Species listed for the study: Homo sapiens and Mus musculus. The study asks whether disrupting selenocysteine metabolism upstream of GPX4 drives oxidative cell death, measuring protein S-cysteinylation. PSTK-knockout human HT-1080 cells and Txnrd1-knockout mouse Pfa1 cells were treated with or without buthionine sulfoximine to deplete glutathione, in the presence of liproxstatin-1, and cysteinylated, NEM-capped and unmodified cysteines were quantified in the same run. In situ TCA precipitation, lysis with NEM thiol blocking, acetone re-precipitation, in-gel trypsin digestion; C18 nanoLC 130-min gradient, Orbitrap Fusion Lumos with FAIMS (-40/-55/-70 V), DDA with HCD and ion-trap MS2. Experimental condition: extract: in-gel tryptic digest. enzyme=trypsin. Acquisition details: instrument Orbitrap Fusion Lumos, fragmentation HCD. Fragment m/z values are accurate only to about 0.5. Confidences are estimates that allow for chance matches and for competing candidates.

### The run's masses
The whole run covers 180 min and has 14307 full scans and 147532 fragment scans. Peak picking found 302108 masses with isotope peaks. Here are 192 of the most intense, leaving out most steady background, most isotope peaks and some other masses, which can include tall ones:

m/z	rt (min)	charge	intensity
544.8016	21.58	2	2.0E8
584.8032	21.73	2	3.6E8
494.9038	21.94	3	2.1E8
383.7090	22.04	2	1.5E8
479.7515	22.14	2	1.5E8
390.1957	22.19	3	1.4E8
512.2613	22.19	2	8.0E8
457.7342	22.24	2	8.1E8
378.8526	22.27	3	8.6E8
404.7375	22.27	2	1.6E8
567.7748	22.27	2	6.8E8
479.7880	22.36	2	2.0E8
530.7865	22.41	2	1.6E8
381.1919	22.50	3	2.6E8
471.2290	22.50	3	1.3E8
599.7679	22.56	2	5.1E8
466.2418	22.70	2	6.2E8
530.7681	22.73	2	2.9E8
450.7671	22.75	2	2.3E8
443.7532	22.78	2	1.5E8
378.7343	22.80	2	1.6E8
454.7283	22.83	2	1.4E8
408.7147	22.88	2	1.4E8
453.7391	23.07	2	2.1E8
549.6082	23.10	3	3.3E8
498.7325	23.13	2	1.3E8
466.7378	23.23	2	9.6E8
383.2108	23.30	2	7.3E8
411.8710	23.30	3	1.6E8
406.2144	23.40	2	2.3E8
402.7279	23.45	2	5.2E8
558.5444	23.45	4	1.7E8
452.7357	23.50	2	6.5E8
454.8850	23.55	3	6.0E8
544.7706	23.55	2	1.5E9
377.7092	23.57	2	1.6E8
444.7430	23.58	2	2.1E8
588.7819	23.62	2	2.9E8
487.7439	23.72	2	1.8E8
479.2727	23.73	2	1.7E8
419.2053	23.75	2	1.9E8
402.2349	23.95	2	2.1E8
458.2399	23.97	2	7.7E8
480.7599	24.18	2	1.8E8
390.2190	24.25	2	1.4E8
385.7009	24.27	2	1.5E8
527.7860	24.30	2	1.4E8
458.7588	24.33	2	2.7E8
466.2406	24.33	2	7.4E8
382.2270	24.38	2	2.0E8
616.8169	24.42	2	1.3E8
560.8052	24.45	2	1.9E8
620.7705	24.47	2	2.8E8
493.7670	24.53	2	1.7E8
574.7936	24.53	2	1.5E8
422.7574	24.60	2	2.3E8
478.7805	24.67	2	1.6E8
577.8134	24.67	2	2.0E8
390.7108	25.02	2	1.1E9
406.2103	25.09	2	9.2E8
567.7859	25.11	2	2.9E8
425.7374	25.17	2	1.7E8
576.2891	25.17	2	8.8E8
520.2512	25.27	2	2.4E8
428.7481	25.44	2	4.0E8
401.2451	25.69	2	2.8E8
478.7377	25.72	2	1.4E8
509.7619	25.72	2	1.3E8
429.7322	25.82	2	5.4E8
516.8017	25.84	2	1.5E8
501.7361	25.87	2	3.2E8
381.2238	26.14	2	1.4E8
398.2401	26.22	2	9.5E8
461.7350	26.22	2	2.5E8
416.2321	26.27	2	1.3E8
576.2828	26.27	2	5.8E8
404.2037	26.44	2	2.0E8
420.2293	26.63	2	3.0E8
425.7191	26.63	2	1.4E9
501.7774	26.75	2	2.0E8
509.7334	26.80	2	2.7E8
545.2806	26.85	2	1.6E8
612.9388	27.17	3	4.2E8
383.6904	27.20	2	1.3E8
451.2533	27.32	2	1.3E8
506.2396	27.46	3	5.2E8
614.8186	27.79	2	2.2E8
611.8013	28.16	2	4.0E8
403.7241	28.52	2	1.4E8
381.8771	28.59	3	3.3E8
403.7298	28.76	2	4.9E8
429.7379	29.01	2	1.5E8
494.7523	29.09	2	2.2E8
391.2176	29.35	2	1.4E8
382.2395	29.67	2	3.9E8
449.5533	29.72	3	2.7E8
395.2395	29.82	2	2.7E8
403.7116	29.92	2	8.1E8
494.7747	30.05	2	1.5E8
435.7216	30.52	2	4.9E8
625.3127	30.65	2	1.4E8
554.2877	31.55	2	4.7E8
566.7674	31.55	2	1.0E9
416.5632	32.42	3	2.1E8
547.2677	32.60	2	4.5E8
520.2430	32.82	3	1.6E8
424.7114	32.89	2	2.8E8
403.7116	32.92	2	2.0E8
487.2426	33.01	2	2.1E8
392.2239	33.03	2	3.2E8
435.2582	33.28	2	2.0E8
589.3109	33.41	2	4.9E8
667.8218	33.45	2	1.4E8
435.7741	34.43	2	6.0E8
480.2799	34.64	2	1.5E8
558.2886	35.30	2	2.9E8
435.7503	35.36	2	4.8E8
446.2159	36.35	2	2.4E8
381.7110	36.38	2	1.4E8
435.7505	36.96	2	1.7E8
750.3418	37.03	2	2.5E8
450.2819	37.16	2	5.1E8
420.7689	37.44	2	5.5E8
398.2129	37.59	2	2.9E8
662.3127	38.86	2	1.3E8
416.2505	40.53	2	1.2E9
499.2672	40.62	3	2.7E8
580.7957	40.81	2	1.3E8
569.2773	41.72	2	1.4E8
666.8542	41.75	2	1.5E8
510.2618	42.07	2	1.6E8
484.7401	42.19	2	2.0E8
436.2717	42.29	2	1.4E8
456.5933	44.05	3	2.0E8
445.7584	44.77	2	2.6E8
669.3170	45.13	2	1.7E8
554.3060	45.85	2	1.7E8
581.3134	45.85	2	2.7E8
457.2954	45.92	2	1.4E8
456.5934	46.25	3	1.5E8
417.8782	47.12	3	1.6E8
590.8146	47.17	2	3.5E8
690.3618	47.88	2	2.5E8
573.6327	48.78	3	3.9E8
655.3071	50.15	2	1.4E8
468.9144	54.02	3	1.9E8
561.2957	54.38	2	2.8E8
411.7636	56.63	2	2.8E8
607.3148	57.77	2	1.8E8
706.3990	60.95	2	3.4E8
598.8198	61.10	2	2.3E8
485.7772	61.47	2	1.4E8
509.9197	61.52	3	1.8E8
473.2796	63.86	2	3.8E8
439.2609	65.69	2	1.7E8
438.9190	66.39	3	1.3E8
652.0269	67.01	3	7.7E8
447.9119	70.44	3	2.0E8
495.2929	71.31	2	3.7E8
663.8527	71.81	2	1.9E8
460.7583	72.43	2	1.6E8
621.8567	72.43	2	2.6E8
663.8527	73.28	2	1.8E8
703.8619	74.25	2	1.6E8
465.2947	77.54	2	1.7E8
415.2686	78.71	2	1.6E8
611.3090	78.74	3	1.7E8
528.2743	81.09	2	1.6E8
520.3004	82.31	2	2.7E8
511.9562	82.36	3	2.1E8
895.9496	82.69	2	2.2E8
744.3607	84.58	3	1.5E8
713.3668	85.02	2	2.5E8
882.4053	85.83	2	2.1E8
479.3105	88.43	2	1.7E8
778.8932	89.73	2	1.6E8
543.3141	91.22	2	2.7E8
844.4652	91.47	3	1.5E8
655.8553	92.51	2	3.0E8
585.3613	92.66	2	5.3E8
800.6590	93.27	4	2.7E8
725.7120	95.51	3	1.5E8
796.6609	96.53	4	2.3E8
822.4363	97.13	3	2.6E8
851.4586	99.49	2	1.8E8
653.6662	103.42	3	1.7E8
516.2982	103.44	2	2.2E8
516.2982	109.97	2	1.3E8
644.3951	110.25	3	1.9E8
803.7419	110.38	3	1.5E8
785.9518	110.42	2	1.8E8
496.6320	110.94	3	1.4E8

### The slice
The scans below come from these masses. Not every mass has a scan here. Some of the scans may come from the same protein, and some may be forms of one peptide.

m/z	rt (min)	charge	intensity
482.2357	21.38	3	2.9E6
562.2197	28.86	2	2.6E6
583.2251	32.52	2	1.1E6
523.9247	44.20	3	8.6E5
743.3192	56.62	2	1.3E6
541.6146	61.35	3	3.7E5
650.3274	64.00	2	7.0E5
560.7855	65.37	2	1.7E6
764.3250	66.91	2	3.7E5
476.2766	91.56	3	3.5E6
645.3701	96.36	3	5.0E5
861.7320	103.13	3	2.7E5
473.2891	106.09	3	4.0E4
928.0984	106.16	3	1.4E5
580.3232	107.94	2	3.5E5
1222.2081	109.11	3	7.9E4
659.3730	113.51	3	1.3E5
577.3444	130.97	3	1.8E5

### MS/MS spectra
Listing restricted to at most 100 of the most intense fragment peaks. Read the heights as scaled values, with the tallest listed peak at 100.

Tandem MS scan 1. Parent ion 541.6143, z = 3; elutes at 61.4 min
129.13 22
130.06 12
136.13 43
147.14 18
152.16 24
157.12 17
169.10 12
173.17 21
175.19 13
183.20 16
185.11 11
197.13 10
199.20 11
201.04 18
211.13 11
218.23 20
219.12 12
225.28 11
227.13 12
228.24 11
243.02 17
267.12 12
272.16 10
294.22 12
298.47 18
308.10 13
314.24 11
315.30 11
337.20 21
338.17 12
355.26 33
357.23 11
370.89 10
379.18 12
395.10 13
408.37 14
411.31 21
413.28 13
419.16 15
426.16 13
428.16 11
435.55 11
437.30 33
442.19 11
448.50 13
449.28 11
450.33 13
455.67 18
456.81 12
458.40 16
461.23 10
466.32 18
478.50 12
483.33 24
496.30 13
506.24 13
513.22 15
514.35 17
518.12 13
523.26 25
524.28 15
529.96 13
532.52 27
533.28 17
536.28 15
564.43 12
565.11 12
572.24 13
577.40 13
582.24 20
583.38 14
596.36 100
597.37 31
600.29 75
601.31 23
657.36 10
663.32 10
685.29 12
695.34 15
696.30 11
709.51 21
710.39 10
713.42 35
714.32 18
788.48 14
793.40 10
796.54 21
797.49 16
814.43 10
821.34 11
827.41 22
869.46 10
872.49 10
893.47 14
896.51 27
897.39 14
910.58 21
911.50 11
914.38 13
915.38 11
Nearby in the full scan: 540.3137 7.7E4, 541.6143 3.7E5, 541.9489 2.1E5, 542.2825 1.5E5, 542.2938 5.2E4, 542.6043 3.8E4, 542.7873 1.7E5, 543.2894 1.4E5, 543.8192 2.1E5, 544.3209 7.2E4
Putative IDs:
1. [Acetyl]-HQEYLNSILQHAK (75%)
From: SWI/SNF-related matrix-associated actin-dependent regulator of chromatin subfamily A member 4 (SMARCA4, P51532, Homo sapiens) (or a close relative), if the peptide is right
Interpreted peaks:
  129.13 y1-H2O
  136.13 imm(Y)
  147.14 y1
  152.16 a1
  218.23 y2
  308.10 b2
  355.26 y3
  437.30 b3
  466.32 y4-NH3
  483.33 y4
  514.35 b8 2+
  596.36 y5
  597.37 y5 iso1
  600.29 b4
  601.31 b4 iso1
  695.34 b5-H2O
  709.51 y6
  710.39 y6 iso1
  713.42 b5
  714.32 b5 iso1
  796.54 y7
  827.41 b6
  910.58 y8
  911.50 y8 iso1
  914.38 b7

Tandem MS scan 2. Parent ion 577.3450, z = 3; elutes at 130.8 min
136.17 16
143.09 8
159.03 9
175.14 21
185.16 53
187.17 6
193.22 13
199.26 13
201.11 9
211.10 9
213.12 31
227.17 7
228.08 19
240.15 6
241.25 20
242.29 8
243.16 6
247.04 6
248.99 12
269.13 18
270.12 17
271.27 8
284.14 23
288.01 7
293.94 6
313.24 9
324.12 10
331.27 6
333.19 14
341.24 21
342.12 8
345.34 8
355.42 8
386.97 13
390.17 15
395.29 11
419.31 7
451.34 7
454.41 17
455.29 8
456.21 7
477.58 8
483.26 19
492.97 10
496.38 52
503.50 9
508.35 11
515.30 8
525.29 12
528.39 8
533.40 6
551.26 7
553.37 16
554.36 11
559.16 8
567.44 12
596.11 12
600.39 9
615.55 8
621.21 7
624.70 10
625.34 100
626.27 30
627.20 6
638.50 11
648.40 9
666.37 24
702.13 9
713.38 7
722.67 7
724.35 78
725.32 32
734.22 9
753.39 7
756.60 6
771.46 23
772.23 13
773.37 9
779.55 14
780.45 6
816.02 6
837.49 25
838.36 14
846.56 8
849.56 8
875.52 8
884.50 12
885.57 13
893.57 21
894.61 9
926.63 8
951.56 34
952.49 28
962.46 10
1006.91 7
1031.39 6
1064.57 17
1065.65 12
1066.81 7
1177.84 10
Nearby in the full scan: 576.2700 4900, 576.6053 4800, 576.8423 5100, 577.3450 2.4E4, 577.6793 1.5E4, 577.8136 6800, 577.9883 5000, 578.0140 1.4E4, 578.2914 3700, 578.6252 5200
Putative IDs:
1. VLGLGLLINLVEYSAR (99%)
From: Wings apart-like protein homolog (WAPL, Q7Z5K2, Homo sapiens)
Interpreted peaks:
  136.17 imm(Y)
  175.14 y1
  185.16 a2
  213.12 b2
  313.24 y5 2+
  333.19 y3
  419.31 y7 2+
  496.38 y4
  553.37 b6 or b11 2+
  625.34 y5
  626.27 y5 iso1
  638.50 a7
  648.40 b7-H2O
  666.37 b7
  724.35 y6
  725.32 y6 iso1
  779.55 b8
  780.45 b8 iso1
  816.02 y15 2+
  837.49 y7
  838.36 y7 iso1
  875.52 b9-H2O
  893.57 b9
  894.61 b9 iso1
  951.56 y8
  1064.57 y9
  1065.65 y9 iso1

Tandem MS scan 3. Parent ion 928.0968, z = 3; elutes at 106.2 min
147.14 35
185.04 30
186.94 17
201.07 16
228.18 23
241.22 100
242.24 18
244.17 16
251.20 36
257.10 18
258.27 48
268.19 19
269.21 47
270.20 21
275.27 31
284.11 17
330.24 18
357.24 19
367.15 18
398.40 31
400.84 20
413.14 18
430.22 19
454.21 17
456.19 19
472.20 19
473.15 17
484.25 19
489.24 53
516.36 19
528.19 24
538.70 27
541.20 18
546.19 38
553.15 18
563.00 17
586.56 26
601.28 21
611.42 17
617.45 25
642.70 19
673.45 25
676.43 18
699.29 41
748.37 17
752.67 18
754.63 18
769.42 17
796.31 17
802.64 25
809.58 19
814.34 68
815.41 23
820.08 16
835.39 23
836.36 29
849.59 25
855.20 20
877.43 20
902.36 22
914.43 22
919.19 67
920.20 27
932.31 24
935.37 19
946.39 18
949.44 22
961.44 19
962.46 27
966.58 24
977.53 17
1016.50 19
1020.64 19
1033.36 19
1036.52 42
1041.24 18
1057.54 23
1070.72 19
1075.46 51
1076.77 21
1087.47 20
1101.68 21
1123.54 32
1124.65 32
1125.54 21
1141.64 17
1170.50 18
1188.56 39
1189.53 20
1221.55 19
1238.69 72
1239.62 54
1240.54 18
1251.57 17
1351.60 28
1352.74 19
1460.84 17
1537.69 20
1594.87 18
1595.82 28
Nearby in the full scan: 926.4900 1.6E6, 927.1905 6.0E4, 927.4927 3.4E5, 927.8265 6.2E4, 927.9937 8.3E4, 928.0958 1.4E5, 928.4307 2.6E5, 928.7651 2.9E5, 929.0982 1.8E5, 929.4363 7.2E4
Putative IDs:
1. [Acetyl]-LLEDGEDFNLGDALDSSNSMQTIQK (50%)
From: Keratin, type I cytoskeletal 18 (KRT18, P05783, Homo sapiens) (or a close relative), if the peptide is right
Interpreted peaks:
  147.14 y1
  241.22 a2
  251.20 b2-H2O
  269.21 b2
  275.27 y2
  489.24 y4
  617.45 y5
  676.43 y12 2+
  699.29 b6
  748.37 y6
  769.42 y14 2+
  796.31 b7-H2O
  814.34 b7
  815.41 b7 iso1
  835.39 y7
  949.44 y8
  961.44 b8
  1036.52 y9
  1075.46 b9
  1123.54 y10
  1170.50 b10-H2O
  1188.56 b10
  1189.53 b10 iso1
  1221.55 y11-NH3
  1238.69 y11
  1239.62 y11 iso1
  1351.60 y12
  1352.74 y12 iso1
  1537.69 y14
  1594.87 y15

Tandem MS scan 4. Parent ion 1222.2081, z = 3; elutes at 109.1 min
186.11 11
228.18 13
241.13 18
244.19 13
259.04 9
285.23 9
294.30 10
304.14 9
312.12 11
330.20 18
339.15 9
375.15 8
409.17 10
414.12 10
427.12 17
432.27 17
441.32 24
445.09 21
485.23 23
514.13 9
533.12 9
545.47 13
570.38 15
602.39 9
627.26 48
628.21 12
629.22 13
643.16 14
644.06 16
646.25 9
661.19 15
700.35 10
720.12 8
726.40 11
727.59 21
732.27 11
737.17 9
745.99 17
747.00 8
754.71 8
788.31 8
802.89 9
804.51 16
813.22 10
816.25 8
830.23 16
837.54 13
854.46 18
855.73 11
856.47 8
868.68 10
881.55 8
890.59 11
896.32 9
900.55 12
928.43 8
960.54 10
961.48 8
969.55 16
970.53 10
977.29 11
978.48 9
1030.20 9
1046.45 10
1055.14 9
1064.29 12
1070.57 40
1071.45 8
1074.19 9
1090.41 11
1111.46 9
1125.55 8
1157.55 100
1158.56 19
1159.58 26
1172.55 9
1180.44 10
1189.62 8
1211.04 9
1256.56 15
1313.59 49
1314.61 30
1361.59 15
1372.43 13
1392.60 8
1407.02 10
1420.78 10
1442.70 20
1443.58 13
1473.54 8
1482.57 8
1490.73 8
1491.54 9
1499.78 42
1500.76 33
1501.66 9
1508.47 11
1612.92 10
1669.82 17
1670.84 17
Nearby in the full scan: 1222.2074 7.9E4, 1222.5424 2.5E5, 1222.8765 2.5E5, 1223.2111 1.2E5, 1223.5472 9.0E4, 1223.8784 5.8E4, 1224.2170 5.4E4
Putative IDs:
1. [Acetyl]-TDADSESDNSDNNTIFVQGLGEGVSTDQVGEFFK (55%)
From: TATA-binding protein-associated factor 2N (TAF15, Q92804, Homo sapiens), if the peptide is right
Interpreted peaks:
  241.13 b2-H2O
  259.04 b2
  294.30 y2
  312.12 b3-H2O
  330.20 b3
  427.12 b4-H2O
  441.32 y3
  445.09 b4
  514.13 b5-H2O
  570.38 y4
  627.26 y5
  628.21 y5 iso1
  643.16 b6-H2O
  661.19 b6
  726.40 y6
  754.71 b14 2+
  854.46 y7
  969.55 y8
  970.53 y8 iso1
  977.29 b9
  1046.45 b10-H2O
  1064.29 b10
  1070.57 y9
  1071.45 y9 iso1
  1157.55 y10
  1158.56 y10 iso1
  1256.56 y11
  1313.59 y12
  1314.61 y12 iso1
  1392.60 y26-H2O 2+
  1442.70 y13
  1443.58 y13 iso1
  1491.54 b14-NH3
  1499.78 y14
  1500.76 y14 iso1
  1508.47 b14
  1612.92 y15 or b31 2+
  1669.82 y16
  1670.84 y16 iso1

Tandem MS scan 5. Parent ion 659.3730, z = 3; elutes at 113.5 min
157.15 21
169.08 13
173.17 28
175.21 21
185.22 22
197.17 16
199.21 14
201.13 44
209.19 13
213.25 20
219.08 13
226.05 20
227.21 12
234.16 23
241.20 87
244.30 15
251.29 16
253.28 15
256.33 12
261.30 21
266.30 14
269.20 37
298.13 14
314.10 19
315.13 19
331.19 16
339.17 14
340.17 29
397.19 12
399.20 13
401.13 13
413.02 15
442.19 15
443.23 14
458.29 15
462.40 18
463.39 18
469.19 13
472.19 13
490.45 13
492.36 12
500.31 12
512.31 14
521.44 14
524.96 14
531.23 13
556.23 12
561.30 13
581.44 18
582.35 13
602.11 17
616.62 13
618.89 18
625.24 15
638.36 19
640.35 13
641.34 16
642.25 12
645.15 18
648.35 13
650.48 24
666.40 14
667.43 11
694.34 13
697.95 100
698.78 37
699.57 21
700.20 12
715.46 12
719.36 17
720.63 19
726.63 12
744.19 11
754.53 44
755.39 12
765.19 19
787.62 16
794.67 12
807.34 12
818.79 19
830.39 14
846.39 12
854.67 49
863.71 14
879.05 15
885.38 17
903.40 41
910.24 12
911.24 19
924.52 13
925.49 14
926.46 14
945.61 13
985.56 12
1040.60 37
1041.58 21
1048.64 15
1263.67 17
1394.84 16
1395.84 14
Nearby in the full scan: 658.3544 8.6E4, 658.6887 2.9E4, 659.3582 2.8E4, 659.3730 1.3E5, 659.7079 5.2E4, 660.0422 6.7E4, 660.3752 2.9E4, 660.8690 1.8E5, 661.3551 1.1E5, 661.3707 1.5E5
Putative IDs:
1. [Acetyl]-LLAELPASVHALTGVDLSK (85%)
From: Flotillin-2 (FLOT2, Q14254, Homo sapiens)
Interpreted peaks:
  234.16 y2
  241.20 a2
  269.20 b2
  462.40 y4
  561.30 y5
  697.95 y14 2+
  719.36 y7
  754.53 y15 2+
  854.67 y17 2+
  903.40 y9
  911.24 y18 2+
  1040.60 y10
  1041.58 y10 iso1
  1394.84 y14
  1395.84 y14 iso1

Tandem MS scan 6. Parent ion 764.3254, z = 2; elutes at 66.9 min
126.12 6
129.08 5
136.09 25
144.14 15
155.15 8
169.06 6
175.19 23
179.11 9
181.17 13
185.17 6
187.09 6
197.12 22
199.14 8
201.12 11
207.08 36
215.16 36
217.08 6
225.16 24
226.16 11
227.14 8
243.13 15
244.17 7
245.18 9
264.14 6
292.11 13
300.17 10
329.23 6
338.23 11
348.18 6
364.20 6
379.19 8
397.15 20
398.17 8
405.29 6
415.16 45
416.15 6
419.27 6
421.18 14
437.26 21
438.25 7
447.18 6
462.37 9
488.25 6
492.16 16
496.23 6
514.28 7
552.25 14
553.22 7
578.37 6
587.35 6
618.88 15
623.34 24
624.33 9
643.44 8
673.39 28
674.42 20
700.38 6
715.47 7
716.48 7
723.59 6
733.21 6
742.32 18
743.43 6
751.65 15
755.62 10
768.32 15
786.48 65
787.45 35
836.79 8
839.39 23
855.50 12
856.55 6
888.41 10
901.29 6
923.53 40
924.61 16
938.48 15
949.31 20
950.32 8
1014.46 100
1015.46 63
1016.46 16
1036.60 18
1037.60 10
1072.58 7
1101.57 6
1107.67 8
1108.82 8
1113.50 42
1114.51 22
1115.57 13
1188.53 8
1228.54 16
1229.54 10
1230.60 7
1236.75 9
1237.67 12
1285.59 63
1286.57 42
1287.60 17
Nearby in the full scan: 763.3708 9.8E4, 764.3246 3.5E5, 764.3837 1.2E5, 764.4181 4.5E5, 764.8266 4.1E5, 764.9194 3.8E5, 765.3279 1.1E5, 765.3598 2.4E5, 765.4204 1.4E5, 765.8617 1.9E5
Putative IDs:
1. [Acetyl]-EAGDVC[Nethylmaleimide]YADVYR (55%)
From: Serine/arginine-rich splicing factor 1 (SRSF1, Q07955, Homo sapiens), if the peptide is right
Interpreted peaks:
  136.09 imm(Y)
  144.14 a1
  175.19 y1
  215.16 a2
  225.16 b2-H2O
  243.13 b2
  300.17 b3
  338.23 y2
  397.15 b4-H2O
  415.16 b4
  416.15 b4 iso1
  419.27 y3-H2O
  437.26 y3
  438.25 y3 iso1
  496.23 b5-H2O
  514.28 b5
  552.25 y4
  623.34 y5
  624.33 y5 iso1
  643.44 y10 2+
  742.32 b6
  743.43 b6 iso1
  755.62 precursor-H2O 2+
  786.48 y6
  787.45 y6 iso1
  1014.46 y7
  1015.46 y7 iso1
  1113.50 y8
  1114.51 y8 iso1
  1228.54 y9
  1229.54 y9 iso1
  1285.59 y10
  1286.57 y10 iso1

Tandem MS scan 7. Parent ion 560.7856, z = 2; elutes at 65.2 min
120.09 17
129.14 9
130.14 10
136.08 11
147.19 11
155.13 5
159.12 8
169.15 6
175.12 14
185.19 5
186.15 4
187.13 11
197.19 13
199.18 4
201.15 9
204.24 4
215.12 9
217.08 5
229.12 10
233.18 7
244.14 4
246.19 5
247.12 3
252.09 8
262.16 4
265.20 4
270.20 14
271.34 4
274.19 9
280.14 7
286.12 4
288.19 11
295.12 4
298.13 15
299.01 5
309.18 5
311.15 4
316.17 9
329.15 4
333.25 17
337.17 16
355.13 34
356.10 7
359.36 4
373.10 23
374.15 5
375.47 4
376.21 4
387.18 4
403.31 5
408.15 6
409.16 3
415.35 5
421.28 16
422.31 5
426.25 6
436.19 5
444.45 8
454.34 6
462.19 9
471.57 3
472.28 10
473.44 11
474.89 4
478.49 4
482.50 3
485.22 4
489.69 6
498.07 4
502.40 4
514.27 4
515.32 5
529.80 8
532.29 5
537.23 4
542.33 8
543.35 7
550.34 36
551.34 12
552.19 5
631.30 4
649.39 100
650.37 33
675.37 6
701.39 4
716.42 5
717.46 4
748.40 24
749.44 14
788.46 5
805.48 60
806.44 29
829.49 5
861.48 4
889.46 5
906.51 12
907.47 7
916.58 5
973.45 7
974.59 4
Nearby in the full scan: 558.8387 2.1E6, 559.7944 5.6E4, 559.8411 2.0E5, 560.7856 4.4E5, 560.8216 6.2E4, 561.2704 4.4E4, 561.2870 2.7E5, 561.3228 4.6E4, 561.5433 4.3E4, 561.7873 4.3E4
Putative IDs:
1. [Acetyl]-DGTGVVEFVR (75%)
From: Serine/arginine-rich splicing factor 1 (SRSF1, Q07955, Homo sapiens), if the peptide is right
Interpreted peaks:
  120.09 imm(F)
  130.14 a1
  175.12 y1
  187.13 a2
  197.19 b2-H2O
  215.12 b2
  274.19 y2
  288.19 a3
  298.13 b3-H2O
  316.17 b3
  355.13 b4-H2O
  356.10 b4-H2O iso1
  373.10 b4
  374.15 b4 iso1
  421.28 y3
  422.31 y3 iso1
  472.28 b5
  473.44 y9-H2O 2+
  532.29 y4-H2O
  550.34 y4
  551.34 y4 iso1
  649.39 y5
  650.37 y5 iso1
  748.40 y6
  749.44 y6 iso1
  788.46 y7-NH3
  805.48 y7
  806.44 y7 iso1
  829.49 b8-H2O
  889.46 y8-NH3
  906.51 y8
  907.47 y8 iso1

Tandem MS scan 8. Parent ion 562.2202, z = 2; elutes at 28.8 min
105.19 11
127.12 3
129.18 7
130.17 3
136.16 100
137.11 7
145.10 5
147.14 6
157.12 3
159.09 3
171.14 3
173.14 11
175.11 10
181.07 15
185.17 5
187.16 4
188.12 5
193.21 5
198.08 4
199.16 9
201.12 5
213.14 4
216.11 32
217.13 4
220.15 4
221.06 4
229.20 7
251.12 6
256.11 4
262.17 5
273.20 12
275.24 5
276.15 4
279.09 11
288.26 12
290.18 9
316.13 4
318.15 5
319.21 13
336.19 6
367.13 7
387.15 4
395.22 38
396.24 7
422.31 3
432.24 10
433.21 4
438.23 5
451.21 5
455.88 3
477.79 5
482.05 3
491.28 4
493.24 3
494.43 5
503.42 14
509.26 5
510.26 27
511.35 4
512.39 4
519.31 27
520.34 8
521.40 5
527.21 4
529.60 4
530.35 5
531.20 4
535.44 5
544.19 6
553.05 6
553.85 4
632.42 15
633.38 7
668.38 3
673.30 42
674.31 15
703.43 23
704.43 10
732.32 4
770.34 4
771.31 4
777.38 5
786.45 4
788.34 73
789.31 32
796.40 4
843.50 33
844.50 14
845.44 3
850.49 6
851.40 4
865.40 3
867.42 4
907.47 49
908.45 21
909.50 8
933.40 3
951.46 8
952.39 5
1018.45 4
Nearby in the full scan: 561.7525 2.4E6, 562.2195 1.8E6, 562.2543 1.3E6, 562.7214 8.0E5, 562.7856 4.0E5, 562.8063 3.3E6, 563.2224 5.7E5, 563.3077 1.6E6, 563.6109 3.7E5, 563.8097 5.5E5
Putative IDs:
1. DGYDYDGYR (99%)
From: Serine/arginine-rich splicing factor 1 (SRSF1, Q07955, Homo sapiens)
Interpreted peaks:
  136.16 imm(Y)
  145.10 a2
  157.12 y1-H2O
  173.14 b2
  175.11 y1
  318.15 b3-H2O
  336.19 b3
  395.22 y3
  396.24 y3 iso1
  451.21 b4
  493.24 y4-NH3
  510.26 y4
  511.35 y4 iso1
  673.30 y5
  674.31 y5 iso1
  770.34 y6-H2O
  788.34 y6
  789.31 y6 iso1
  933.40 y7-H2O
  951.46 y7
  952.39 y7 iso1

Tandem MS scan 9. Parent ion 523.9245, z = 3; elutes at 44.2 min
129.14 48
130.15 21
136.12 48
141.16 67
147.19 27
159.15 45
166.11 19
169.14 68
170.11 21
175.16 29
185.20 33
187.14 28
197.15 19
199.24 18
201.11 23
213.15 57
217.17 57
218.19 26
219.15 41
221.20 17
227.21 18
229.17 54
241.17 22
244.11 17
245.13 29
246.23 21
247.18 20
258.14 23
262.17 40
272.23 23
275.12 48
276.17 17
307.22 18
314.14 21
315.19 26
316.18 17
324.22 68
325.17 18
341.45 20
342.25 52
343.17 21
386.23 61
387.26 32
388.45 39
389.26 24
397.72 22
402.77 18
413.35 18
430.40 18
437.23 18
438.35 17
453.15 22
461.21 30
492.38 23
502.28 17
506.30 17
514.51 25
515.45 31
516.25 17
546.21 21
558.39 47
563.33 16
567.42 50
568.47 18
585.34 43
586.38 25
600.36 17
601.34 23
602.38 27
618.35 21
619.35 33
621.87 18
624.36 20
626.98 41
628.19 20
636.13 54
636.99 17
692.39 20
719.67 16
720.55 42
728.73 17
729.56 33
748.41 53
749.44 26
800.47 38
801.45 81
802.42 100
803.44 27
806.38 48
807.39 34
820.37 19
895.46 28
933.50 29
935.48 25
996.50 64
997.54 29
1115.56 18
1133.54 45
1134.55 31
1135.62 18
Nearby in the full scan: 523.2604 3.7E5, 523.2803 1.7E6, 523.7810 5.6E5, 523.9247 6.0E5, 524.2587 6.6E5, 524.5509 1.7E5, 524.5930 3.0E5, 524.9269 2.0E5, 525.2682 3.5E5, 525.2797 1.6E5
Putative IDs:
1. [Acetyl]-SGRGTGRGGGGGGGGGAPR (45%)
From: Serine/arginine-rich splicing factor 1 (SRSF1, Q07955, Homo sapiens), if the peptide is right
Interpreted peaks:
  159.15 a2
  175.16 y1
  187.14 b2
  272.23 y2
  386.23 b8 2+
  558.39 b6
  692.39 y17 2+

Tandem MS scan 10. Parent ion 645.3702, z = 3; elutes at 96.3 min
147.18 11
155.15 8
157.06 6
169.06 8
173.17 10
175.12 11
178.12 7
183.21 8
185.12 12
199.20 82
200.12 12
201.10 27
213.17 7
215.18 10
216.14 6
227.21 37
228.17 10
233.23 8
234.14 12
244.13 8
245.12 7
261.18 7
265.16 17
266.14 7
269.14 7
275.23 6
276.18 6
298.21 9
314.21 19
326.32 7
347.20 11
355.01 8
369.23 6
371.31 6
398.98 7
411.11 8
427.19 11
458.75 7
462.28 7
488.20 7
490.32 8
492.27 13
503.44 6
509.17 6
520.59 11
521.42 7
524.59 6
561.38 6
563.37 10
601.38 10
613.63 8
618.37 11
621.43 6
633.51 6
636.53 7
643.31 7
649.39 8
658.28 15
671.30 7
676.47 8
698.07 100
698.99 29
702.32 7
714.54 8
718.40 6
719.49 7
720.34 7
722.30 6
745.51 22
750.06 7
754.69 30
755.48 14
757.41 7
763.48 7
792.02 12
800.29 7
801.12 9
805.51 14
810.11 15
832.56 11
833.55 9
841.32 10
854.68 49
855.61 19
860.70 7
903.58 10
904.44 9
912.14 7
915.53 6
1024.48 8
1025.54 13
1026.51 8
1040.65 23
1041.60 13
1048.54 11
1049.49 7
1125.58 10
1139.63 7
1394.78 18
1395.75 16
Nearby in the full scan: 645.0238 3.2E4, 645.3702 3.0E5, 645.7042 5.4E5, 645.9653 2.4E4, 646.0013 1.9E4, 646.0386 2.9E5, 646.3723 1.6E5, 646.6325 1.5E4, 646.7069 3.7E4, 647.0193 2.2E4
Against scan 5, this peptide measures about 42.01 Da lighter. The peaks in common include scan 5's y5, y7, y9, y10, y14, y14 2+, y15 2+ and y17 2+. Shifted by that mass: scan 5's b2 to 227.21.
Putative IDs:
1. LLAELPASVHALTGVDLSK (99%)
From: Flotillin-2 (FLOT2, Q14254, Homo sapiens)
Interpreted peaks:
  147.18 y1
  199.20 a2
  227.21 b2
  234.14 y2
  298.21 b3
  347.20 y3
  427.19 b4
  462.28 y4
  561.38 y5
  601.38 y6-NH3
  618.37 y6
  649.39 y13 2+
  698.07 y14 2+
  719.49 y7
  745.51 y15-H2O 2+
  754.69 y15 2+
  810.11 y16-H2O 2+
  832.56 y8
  854.68 y17 2+
  903.58 y9
  1040.65 y10
  1041.60 y10 iso1
  1139.63 y11
  1394.78 y14
  1395.75 y14 iso1

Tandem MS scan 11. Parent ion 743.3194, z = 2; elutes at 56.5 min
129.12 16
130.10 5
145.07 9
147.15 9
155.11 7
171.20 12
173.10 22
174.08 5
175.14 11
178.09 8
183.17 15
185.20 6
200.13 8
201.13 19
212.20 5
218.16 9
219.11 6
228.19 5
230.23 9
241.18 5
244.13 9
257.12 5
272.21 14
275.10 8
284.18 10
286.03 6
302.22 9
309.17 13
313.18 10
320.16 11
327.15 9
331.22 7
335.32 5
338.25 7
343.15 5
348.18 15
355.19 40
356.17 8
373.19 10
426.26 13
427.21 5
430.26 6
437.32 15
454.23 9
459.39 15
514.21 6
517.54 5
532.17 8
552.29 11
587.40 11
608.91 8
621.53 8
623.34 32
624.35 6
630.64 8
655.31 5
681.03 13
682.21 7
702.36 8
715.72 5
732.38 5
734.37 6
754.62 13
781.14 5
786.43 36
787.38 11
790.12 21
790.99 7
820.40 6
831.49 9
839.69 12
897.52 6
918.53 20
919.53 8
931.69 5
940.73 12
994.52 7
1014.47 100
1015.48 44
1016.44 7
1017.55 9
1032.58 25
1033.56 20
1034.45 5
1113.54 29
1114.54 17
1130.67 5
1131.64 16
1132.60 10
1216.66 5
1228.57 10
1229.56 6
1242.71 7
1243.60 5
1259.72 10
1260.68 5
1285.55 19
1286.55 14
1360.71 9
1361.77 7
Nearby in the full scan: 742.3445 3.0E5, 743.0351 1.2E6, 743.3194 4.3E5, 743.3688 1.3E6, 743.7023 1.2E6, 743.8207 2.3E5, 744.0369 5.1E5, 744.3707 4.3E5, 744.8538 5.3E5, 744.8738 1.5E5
Putative IDs:
1. EAGDVC[Nethylmaleimide]YADVYR (99%)
From: Serine/arginine-rich splicing factor 1 (SRSF1, Q07955, Homo sapiens)
Interpreted peaks:
  173.10 a2
  175.14 y1
  183.17 b2-H2O
  201.13 b2
  230.23 a3
  320.16 y2-H2O
  338.25 y2
  355.19 b4-H2O
  356.17 b4-H2O iso1
  373.19 b4
  437.32 y3
  454.23 b5-H2O
  552.29 y4
  623.34 y5
  624.35 y5 iso1
  734.37 precursor-H2O 2+
  786.43 y6
  787.38 y6 iso1
  1014.47 y7
  1015.48 y7 iso1
  1113.54 y8
  1114.54 y8 iso1
  1228.57 y9
  1229.56 y9 iso1
  1285.55 y10
  1286.55 y10 iso1

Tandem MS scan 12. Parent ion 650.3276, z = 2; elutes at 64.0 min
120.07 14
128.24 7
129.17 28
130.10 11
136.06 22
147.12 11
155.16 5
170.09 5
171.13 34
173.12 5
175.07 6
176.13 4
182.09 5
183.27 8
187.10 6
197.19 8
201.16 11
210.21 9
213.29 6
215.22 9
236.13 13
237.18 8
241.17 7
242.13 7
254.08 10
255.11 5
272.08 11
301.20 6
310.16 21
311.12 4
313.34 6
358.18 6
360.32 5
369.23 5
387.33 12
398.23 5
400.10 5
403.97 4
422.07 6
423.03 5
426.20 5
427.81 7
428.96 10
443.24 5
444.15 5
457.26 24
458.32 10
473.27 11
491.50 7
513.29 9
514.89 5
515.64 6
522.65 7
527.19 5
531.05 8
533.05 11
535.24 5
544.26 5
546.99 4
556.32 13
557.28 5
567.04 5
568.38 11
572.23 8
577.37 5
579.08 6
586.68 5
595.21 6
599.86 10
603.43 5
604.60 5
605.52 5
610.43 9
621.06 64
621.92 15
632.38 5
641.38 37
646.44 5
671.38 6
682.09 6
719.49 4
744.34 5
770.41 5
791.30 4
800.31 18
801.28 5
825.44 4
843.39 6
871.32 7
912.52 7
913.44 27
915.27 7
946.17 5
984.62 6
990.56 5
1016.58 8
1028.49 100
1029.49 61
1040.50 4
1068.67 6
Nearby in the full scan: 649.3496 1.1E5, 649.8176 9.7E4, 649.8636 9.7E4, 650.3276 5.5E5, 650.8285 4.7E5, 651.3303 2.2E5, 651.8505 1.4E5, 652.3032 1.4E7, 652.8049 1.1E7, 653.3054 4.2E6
Putative IDs:
1. [Acetyl]-TKDIEDVFYK (75%)
2. TK[Acetyl]DIEDVFYK (5%)
Localization is not certain.
From: Serine/arginine-rich splicing factor 1 (SRSF1, Q07955, Homo sapiens), if the peptide is right
Interpreted peaks (best match):
  120.07 imm(F)
  129.17 y1-H2O
  136.06 imm(Y)
  147.12 y1
  254.08 b2-H2O
  272.08 b2
  310.16 y2
  369.23 b3-H2O
  387.33 b3
  457.26 y3
  458.32 y3 iso1
  556.32 y4
  557.28 y4 iso1
  641.38 precursor-H2O 2+
  671.38 y5
  744.34 b6
  800.31 y6
  801.28 y6 iso1
  825.44 b7-H2O
  843.39 b7
  913.44 y7
  990.56 b8
  1028.49 y8
  1029.49 y8 iso1

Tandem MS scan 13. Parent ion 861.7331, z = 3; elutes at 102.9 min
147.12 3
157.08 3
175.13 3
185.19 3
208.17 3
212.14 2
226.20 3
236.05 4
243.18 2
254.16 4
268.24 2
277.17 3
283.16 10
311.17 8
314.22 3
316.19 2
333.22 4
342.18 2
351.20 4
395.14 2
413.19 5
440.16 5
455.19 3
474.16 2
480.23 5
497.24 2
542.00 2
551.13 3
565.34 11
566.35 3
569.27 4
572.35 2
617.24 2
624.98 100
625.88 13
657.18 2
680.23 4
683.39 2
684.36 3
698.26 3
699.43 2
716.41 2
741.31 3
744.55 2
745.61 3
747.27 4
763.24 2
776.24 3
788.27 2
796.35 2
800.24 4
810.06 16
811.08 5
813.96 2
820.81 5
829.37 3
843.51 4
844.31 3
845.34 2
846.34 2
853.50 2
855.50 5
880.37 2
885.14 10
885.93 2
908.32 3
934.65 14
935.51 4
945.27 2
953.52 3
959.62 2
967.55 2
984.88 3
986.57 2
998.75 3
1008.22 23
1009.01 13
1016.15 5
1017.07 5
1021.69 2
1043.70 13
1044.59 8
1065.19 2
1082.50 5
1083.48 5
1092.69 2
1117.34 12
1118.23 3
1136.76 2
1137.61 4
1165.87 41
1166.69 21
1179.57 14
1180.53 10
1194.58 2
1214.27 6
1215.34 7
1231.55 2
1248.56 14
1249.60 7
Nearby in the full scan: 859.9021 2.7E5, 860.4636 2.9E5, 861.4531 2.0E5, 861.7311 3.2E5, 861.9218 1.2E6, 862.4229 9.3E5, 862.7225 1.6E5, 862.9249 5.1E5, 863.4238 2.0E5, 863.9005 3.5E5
Putative IDs:
1. [Acetyl]-GGPPFAFVEFEDPRDAEDAVYGR (80%)
From: Serine/arginine-rich splicing factor 1 (SRSF1, Q07955, Homo sapiens), if the peptide is right
Interpreted peaks:
  175.13 y1
  254.16 b3
  283.16 y5 2+
  351.20 b4
  395.14 y3
  480.23 b5-H2O
  565.34 y5
  566.35 y5 iso1
  569.27 b6
  624.98 y11 2+
  680.23 y6
  716.41 b7
  810.06 y21 3+
  880.37 y8
  885.14 y15 2+
  934.65 y16 2+
  1008.22 y17 2+
  1043.70 y18 2+
  1117.34 y19 2+
  1165.87 y20 2+
  1248.56 y11
  1249.60 y11 iso1

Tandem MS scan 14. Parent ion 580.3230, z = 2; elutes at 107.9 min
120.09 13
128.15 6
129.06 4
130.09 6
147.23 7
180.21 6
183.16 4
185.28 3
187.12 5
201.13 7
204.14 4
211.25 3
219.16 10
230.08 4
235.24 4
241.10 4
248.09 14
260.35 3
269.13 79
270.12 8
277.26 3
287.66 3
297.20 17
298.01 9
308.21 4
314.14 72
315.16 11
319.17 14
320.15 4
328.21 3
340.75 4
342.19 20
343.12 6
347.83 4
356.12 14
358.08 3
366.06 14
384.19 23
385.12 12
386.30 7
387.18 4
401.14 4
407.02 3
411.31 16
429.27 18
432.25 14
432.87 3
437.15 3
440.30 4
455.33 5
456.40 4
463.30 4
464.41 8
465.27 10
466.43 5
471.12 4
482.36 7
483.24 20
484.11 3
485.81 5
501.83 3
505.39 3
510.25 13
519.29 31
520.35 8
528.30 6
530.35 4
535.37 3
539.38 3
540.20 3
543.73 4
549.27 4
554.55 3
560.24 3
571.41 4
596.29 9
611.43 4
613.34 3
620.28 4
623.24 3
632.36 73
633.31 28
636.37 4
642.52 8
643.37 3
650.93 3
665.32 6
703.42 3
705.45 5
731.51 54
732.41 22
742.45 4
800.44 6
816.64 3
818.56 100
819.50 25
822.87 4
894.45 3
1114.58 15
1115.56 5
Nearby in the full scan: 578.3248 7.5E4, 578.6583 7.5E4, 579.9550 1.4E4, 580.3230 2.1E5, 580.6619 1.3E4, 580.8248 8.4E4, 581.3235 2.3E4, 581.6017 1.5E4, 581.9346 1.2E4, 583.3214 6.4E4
Putative IDs:
1. C[Nethylmaleimide]LSVISLATK (99%)
From: Wings apart-like protein homolog (WAPL, Q7Z5K2, Homo sapiens)
Interpreted peaks:
  130.09 y1-NH3
  147.23 y1
  201.13 a1
  248.09 y2
  314.14 a2
  319.17 y3
  342.19 b2
  401.14 a3
  411.31 b3-H2O
  429.27 b3
  432.25 y4
  510.25 b4-H2O
  519.29 y5
  520.35 y5 iso1
  528.30 b4
  623.24 b5-H2O
  632.36 y6
  633.31 y6 iso1
  731.51 y7
  732.41 y7 iso1
  800.44 y8-H2O
  818.56 y8
  819.50 y8 iso1
  894.45 b8-H2O

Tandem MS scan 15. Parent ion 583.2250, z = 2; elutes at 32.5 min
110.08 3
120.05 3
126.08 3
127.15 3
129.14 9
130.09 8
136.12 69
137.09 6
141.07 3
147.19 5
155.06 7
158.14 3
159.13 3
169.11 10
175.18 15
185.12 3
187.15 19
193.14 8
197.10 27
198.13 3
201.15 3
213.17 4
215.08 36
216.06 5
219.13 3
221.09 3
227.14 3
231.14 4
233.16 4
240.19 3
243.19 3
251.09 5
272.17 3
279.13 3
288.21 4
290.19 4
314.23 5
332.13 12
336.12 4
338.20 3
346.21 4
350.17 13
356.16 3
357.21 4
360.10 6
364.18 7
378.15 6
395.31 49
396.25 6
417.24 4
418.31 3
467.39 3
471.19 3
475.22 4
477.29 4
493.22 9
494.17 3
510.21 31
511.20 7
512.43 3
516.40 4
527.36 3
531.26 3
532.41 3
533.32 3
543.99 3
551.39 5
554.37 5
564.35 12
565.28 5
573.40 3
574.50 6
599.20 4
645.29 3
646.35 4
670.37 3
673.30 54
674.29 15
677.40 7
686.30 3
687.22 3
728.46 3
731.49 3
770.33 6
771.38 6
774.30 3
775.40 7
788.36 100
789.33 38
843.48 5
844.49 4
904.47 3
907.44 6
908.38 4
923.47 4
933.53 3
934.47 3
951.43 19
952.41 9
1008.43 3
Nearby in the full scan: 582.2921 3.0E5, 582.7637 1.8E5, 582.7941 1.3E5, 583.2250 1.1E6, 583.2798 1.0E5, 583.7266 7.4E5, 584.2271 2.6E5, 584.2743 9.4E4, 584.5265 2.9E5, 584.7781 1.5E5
Against scan 8, this peptide measures about 42.01 Da heavier. The peaks in common include scan 8's y1, y3, y4, y5, y6 and y7. Shifted by that mass: that scan's b2 to 215.08, b3 to 378.15, b4 to 493.22.
Putative IDs:
1. [Acetyl]-DGYDYDGYR (65%)
From: Serine/arginine-rich splicing factor 1 (SRSF1, Q07955, Homo sapiens), if the peptide is right
Interpreted peaks:
  136.12 imm(Y)
  175.18 y1
  187.15 a2
  197.10 b2-H2O
  215.08 b2
  338.20 y2
  350.17 a3
  360.10 b3-H2O
  378.15 b3
  395.31 y3
  396.25 y3 iso1
  475.22 b4-H2O
  493.22 b4
  494.17 b4 iso1
  510.21 y4
  511.20 y4 iso1
  673.30 y5
  674.29 y5 iso1
  770.33 y6-H2O
  788.36 y6
  789.33 y6 iso1
  951.43 y7
  952.41 y7 iso1
  1008.43 y8

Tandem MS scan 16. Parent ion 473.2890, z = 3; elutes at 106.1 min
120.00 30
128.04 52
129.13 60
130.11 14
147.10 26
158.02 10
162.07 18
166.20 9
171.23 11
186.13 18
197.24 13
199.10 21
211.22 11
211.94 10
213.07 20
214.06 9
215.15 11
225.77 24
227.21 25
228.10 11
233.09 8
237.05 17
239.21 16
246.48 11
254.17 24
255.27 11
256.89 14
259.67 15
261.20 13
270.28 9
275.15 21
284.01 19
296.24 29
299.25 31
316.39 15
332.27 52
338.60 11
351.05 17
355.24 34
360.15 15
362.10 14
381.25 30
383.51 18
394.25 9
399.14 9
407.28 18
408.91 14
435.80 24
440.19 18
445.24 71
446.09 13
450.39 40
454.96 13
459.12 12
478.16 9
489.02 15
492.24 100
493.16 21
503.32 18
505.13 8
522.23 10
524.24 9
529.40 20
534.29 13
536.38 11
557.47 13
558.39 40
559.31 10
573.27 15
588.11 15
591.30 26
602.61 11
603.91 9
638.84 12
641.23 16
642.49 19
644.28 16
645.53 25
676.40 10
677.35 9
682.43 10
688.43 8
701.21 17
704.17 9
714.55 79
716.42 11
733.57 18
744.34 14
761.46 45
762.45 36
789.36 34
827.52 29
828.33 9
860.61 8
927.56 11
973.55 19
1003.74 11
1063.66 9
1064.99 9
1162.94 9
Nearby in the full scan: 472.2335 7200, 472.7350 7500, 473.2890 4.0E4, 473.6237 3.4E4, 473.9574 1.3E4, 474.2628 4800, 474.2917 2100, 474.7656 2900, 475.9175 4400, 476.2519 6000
Putative IDs:
1. [Acetyl]-VNVHVLGVLLGQK (70%)
From: Superkiller complex protein 3 (SKIC3, Q6PGP7, Homo sapiens), if the peptide is right
Interpreted peaks:
  129.13 y1-H2O
  147.10 y1
  275.15 y2
  296.24 b5 2+
  332.27 y3
  355.24 b3
  381.25 b7 2+
  445.24 y4
  446.09 y4 iso1
  492.24 b4
  493.16 b4 iso1
  558.39 y5
  559.31 y5 iso1
  591.30 b5
  638.84 y12 2+
  714.55 y7
  761.46 b7
  827.52 y8
  828.33 y8 iso1
  973.55 b9
  1063.66 y10

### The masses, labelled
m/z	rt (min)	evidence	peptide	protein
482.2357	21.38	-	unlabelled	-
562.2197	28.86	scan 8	DGYDYDGYR	SRSF1
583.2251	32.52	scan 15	[Acetyl]-DGYDYDGYR (uncertain)	SRSF1, if the peptide is right
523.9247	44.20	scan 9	[Acetyl]-SGRGTGRGGGGGGGGGAPR (only a guess)	SRSF1, if the peptide is right
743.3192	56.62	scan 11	EAGDVC[Nethylmaleimide]YADVYR	SRSF1
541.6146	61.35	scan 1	[Acetyl]-HQEYLNSILQHAK (uncertain)	SMARCA4 (or a close relative), if the peptide is right
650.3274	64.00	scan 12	[Acetyl]-TKDIEDVFYK (uncertain)	SRSF1, if the peptide is right
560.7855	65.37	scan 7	[Acetyl]-DGTGVVEFVR (uncertain)	SRSF1, if the peptide is right
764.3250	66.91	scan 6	[Acetyl]-EAGDVC[Nethylmaleimide]YADVYR (uncertain)	SRSF1, if the peptide is right
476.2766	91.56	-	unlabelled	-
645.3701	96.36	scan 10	LLAELPASVHALTGVDLSK	FLOT2
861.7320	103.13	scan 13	[Acetyl]-GGPPFAFVEFEDPRDAEDAVYGR (uncertain)	SRSF1, if the peptide is right
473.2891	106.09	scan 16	[Acetyl]-VNVHVLGVLLGQK (uncertain)	SKIC3, if the peptide is right
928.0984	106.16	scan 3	[Acetyl]-LLEDGEDFNLGDALDSSNSMQTIQK (uncertain)	KRT18 (or a close relative), if the peptide is right
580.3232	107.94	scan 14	C[Nethylmaleimide]LSVISLATK	WAPL
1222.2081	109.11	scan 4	[Acetyl]-TDADSESDNSDNNTIFVQGLGEGVSTDQVGEFFK (uncertain)	TAF15, if the peptide is right
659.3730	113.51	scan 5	[Acetyl]-LLAELPASVHALTGVDLSK	FLOT2
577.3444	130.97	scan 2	VLGLGLLINLVEYSAR	WAPL

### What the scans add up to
- Scans 2 and 14: 2 peptides of Wings apart-like protein homolog (WAPL, Q7Z5K2, Homo sapiens). These scans cover residues 675-684 and 982-997 of its 1190 residues.
- Scans 8 and 11: 2 peptides of Serine/arginine-rich splicing factor 1 (SRSF1, Q07955, Homo sapiens). These scans cover residues 75-83 and 143-154 of its 248 residues. Scans 6, 7, 9, 12, 13 and 15 may belong here too.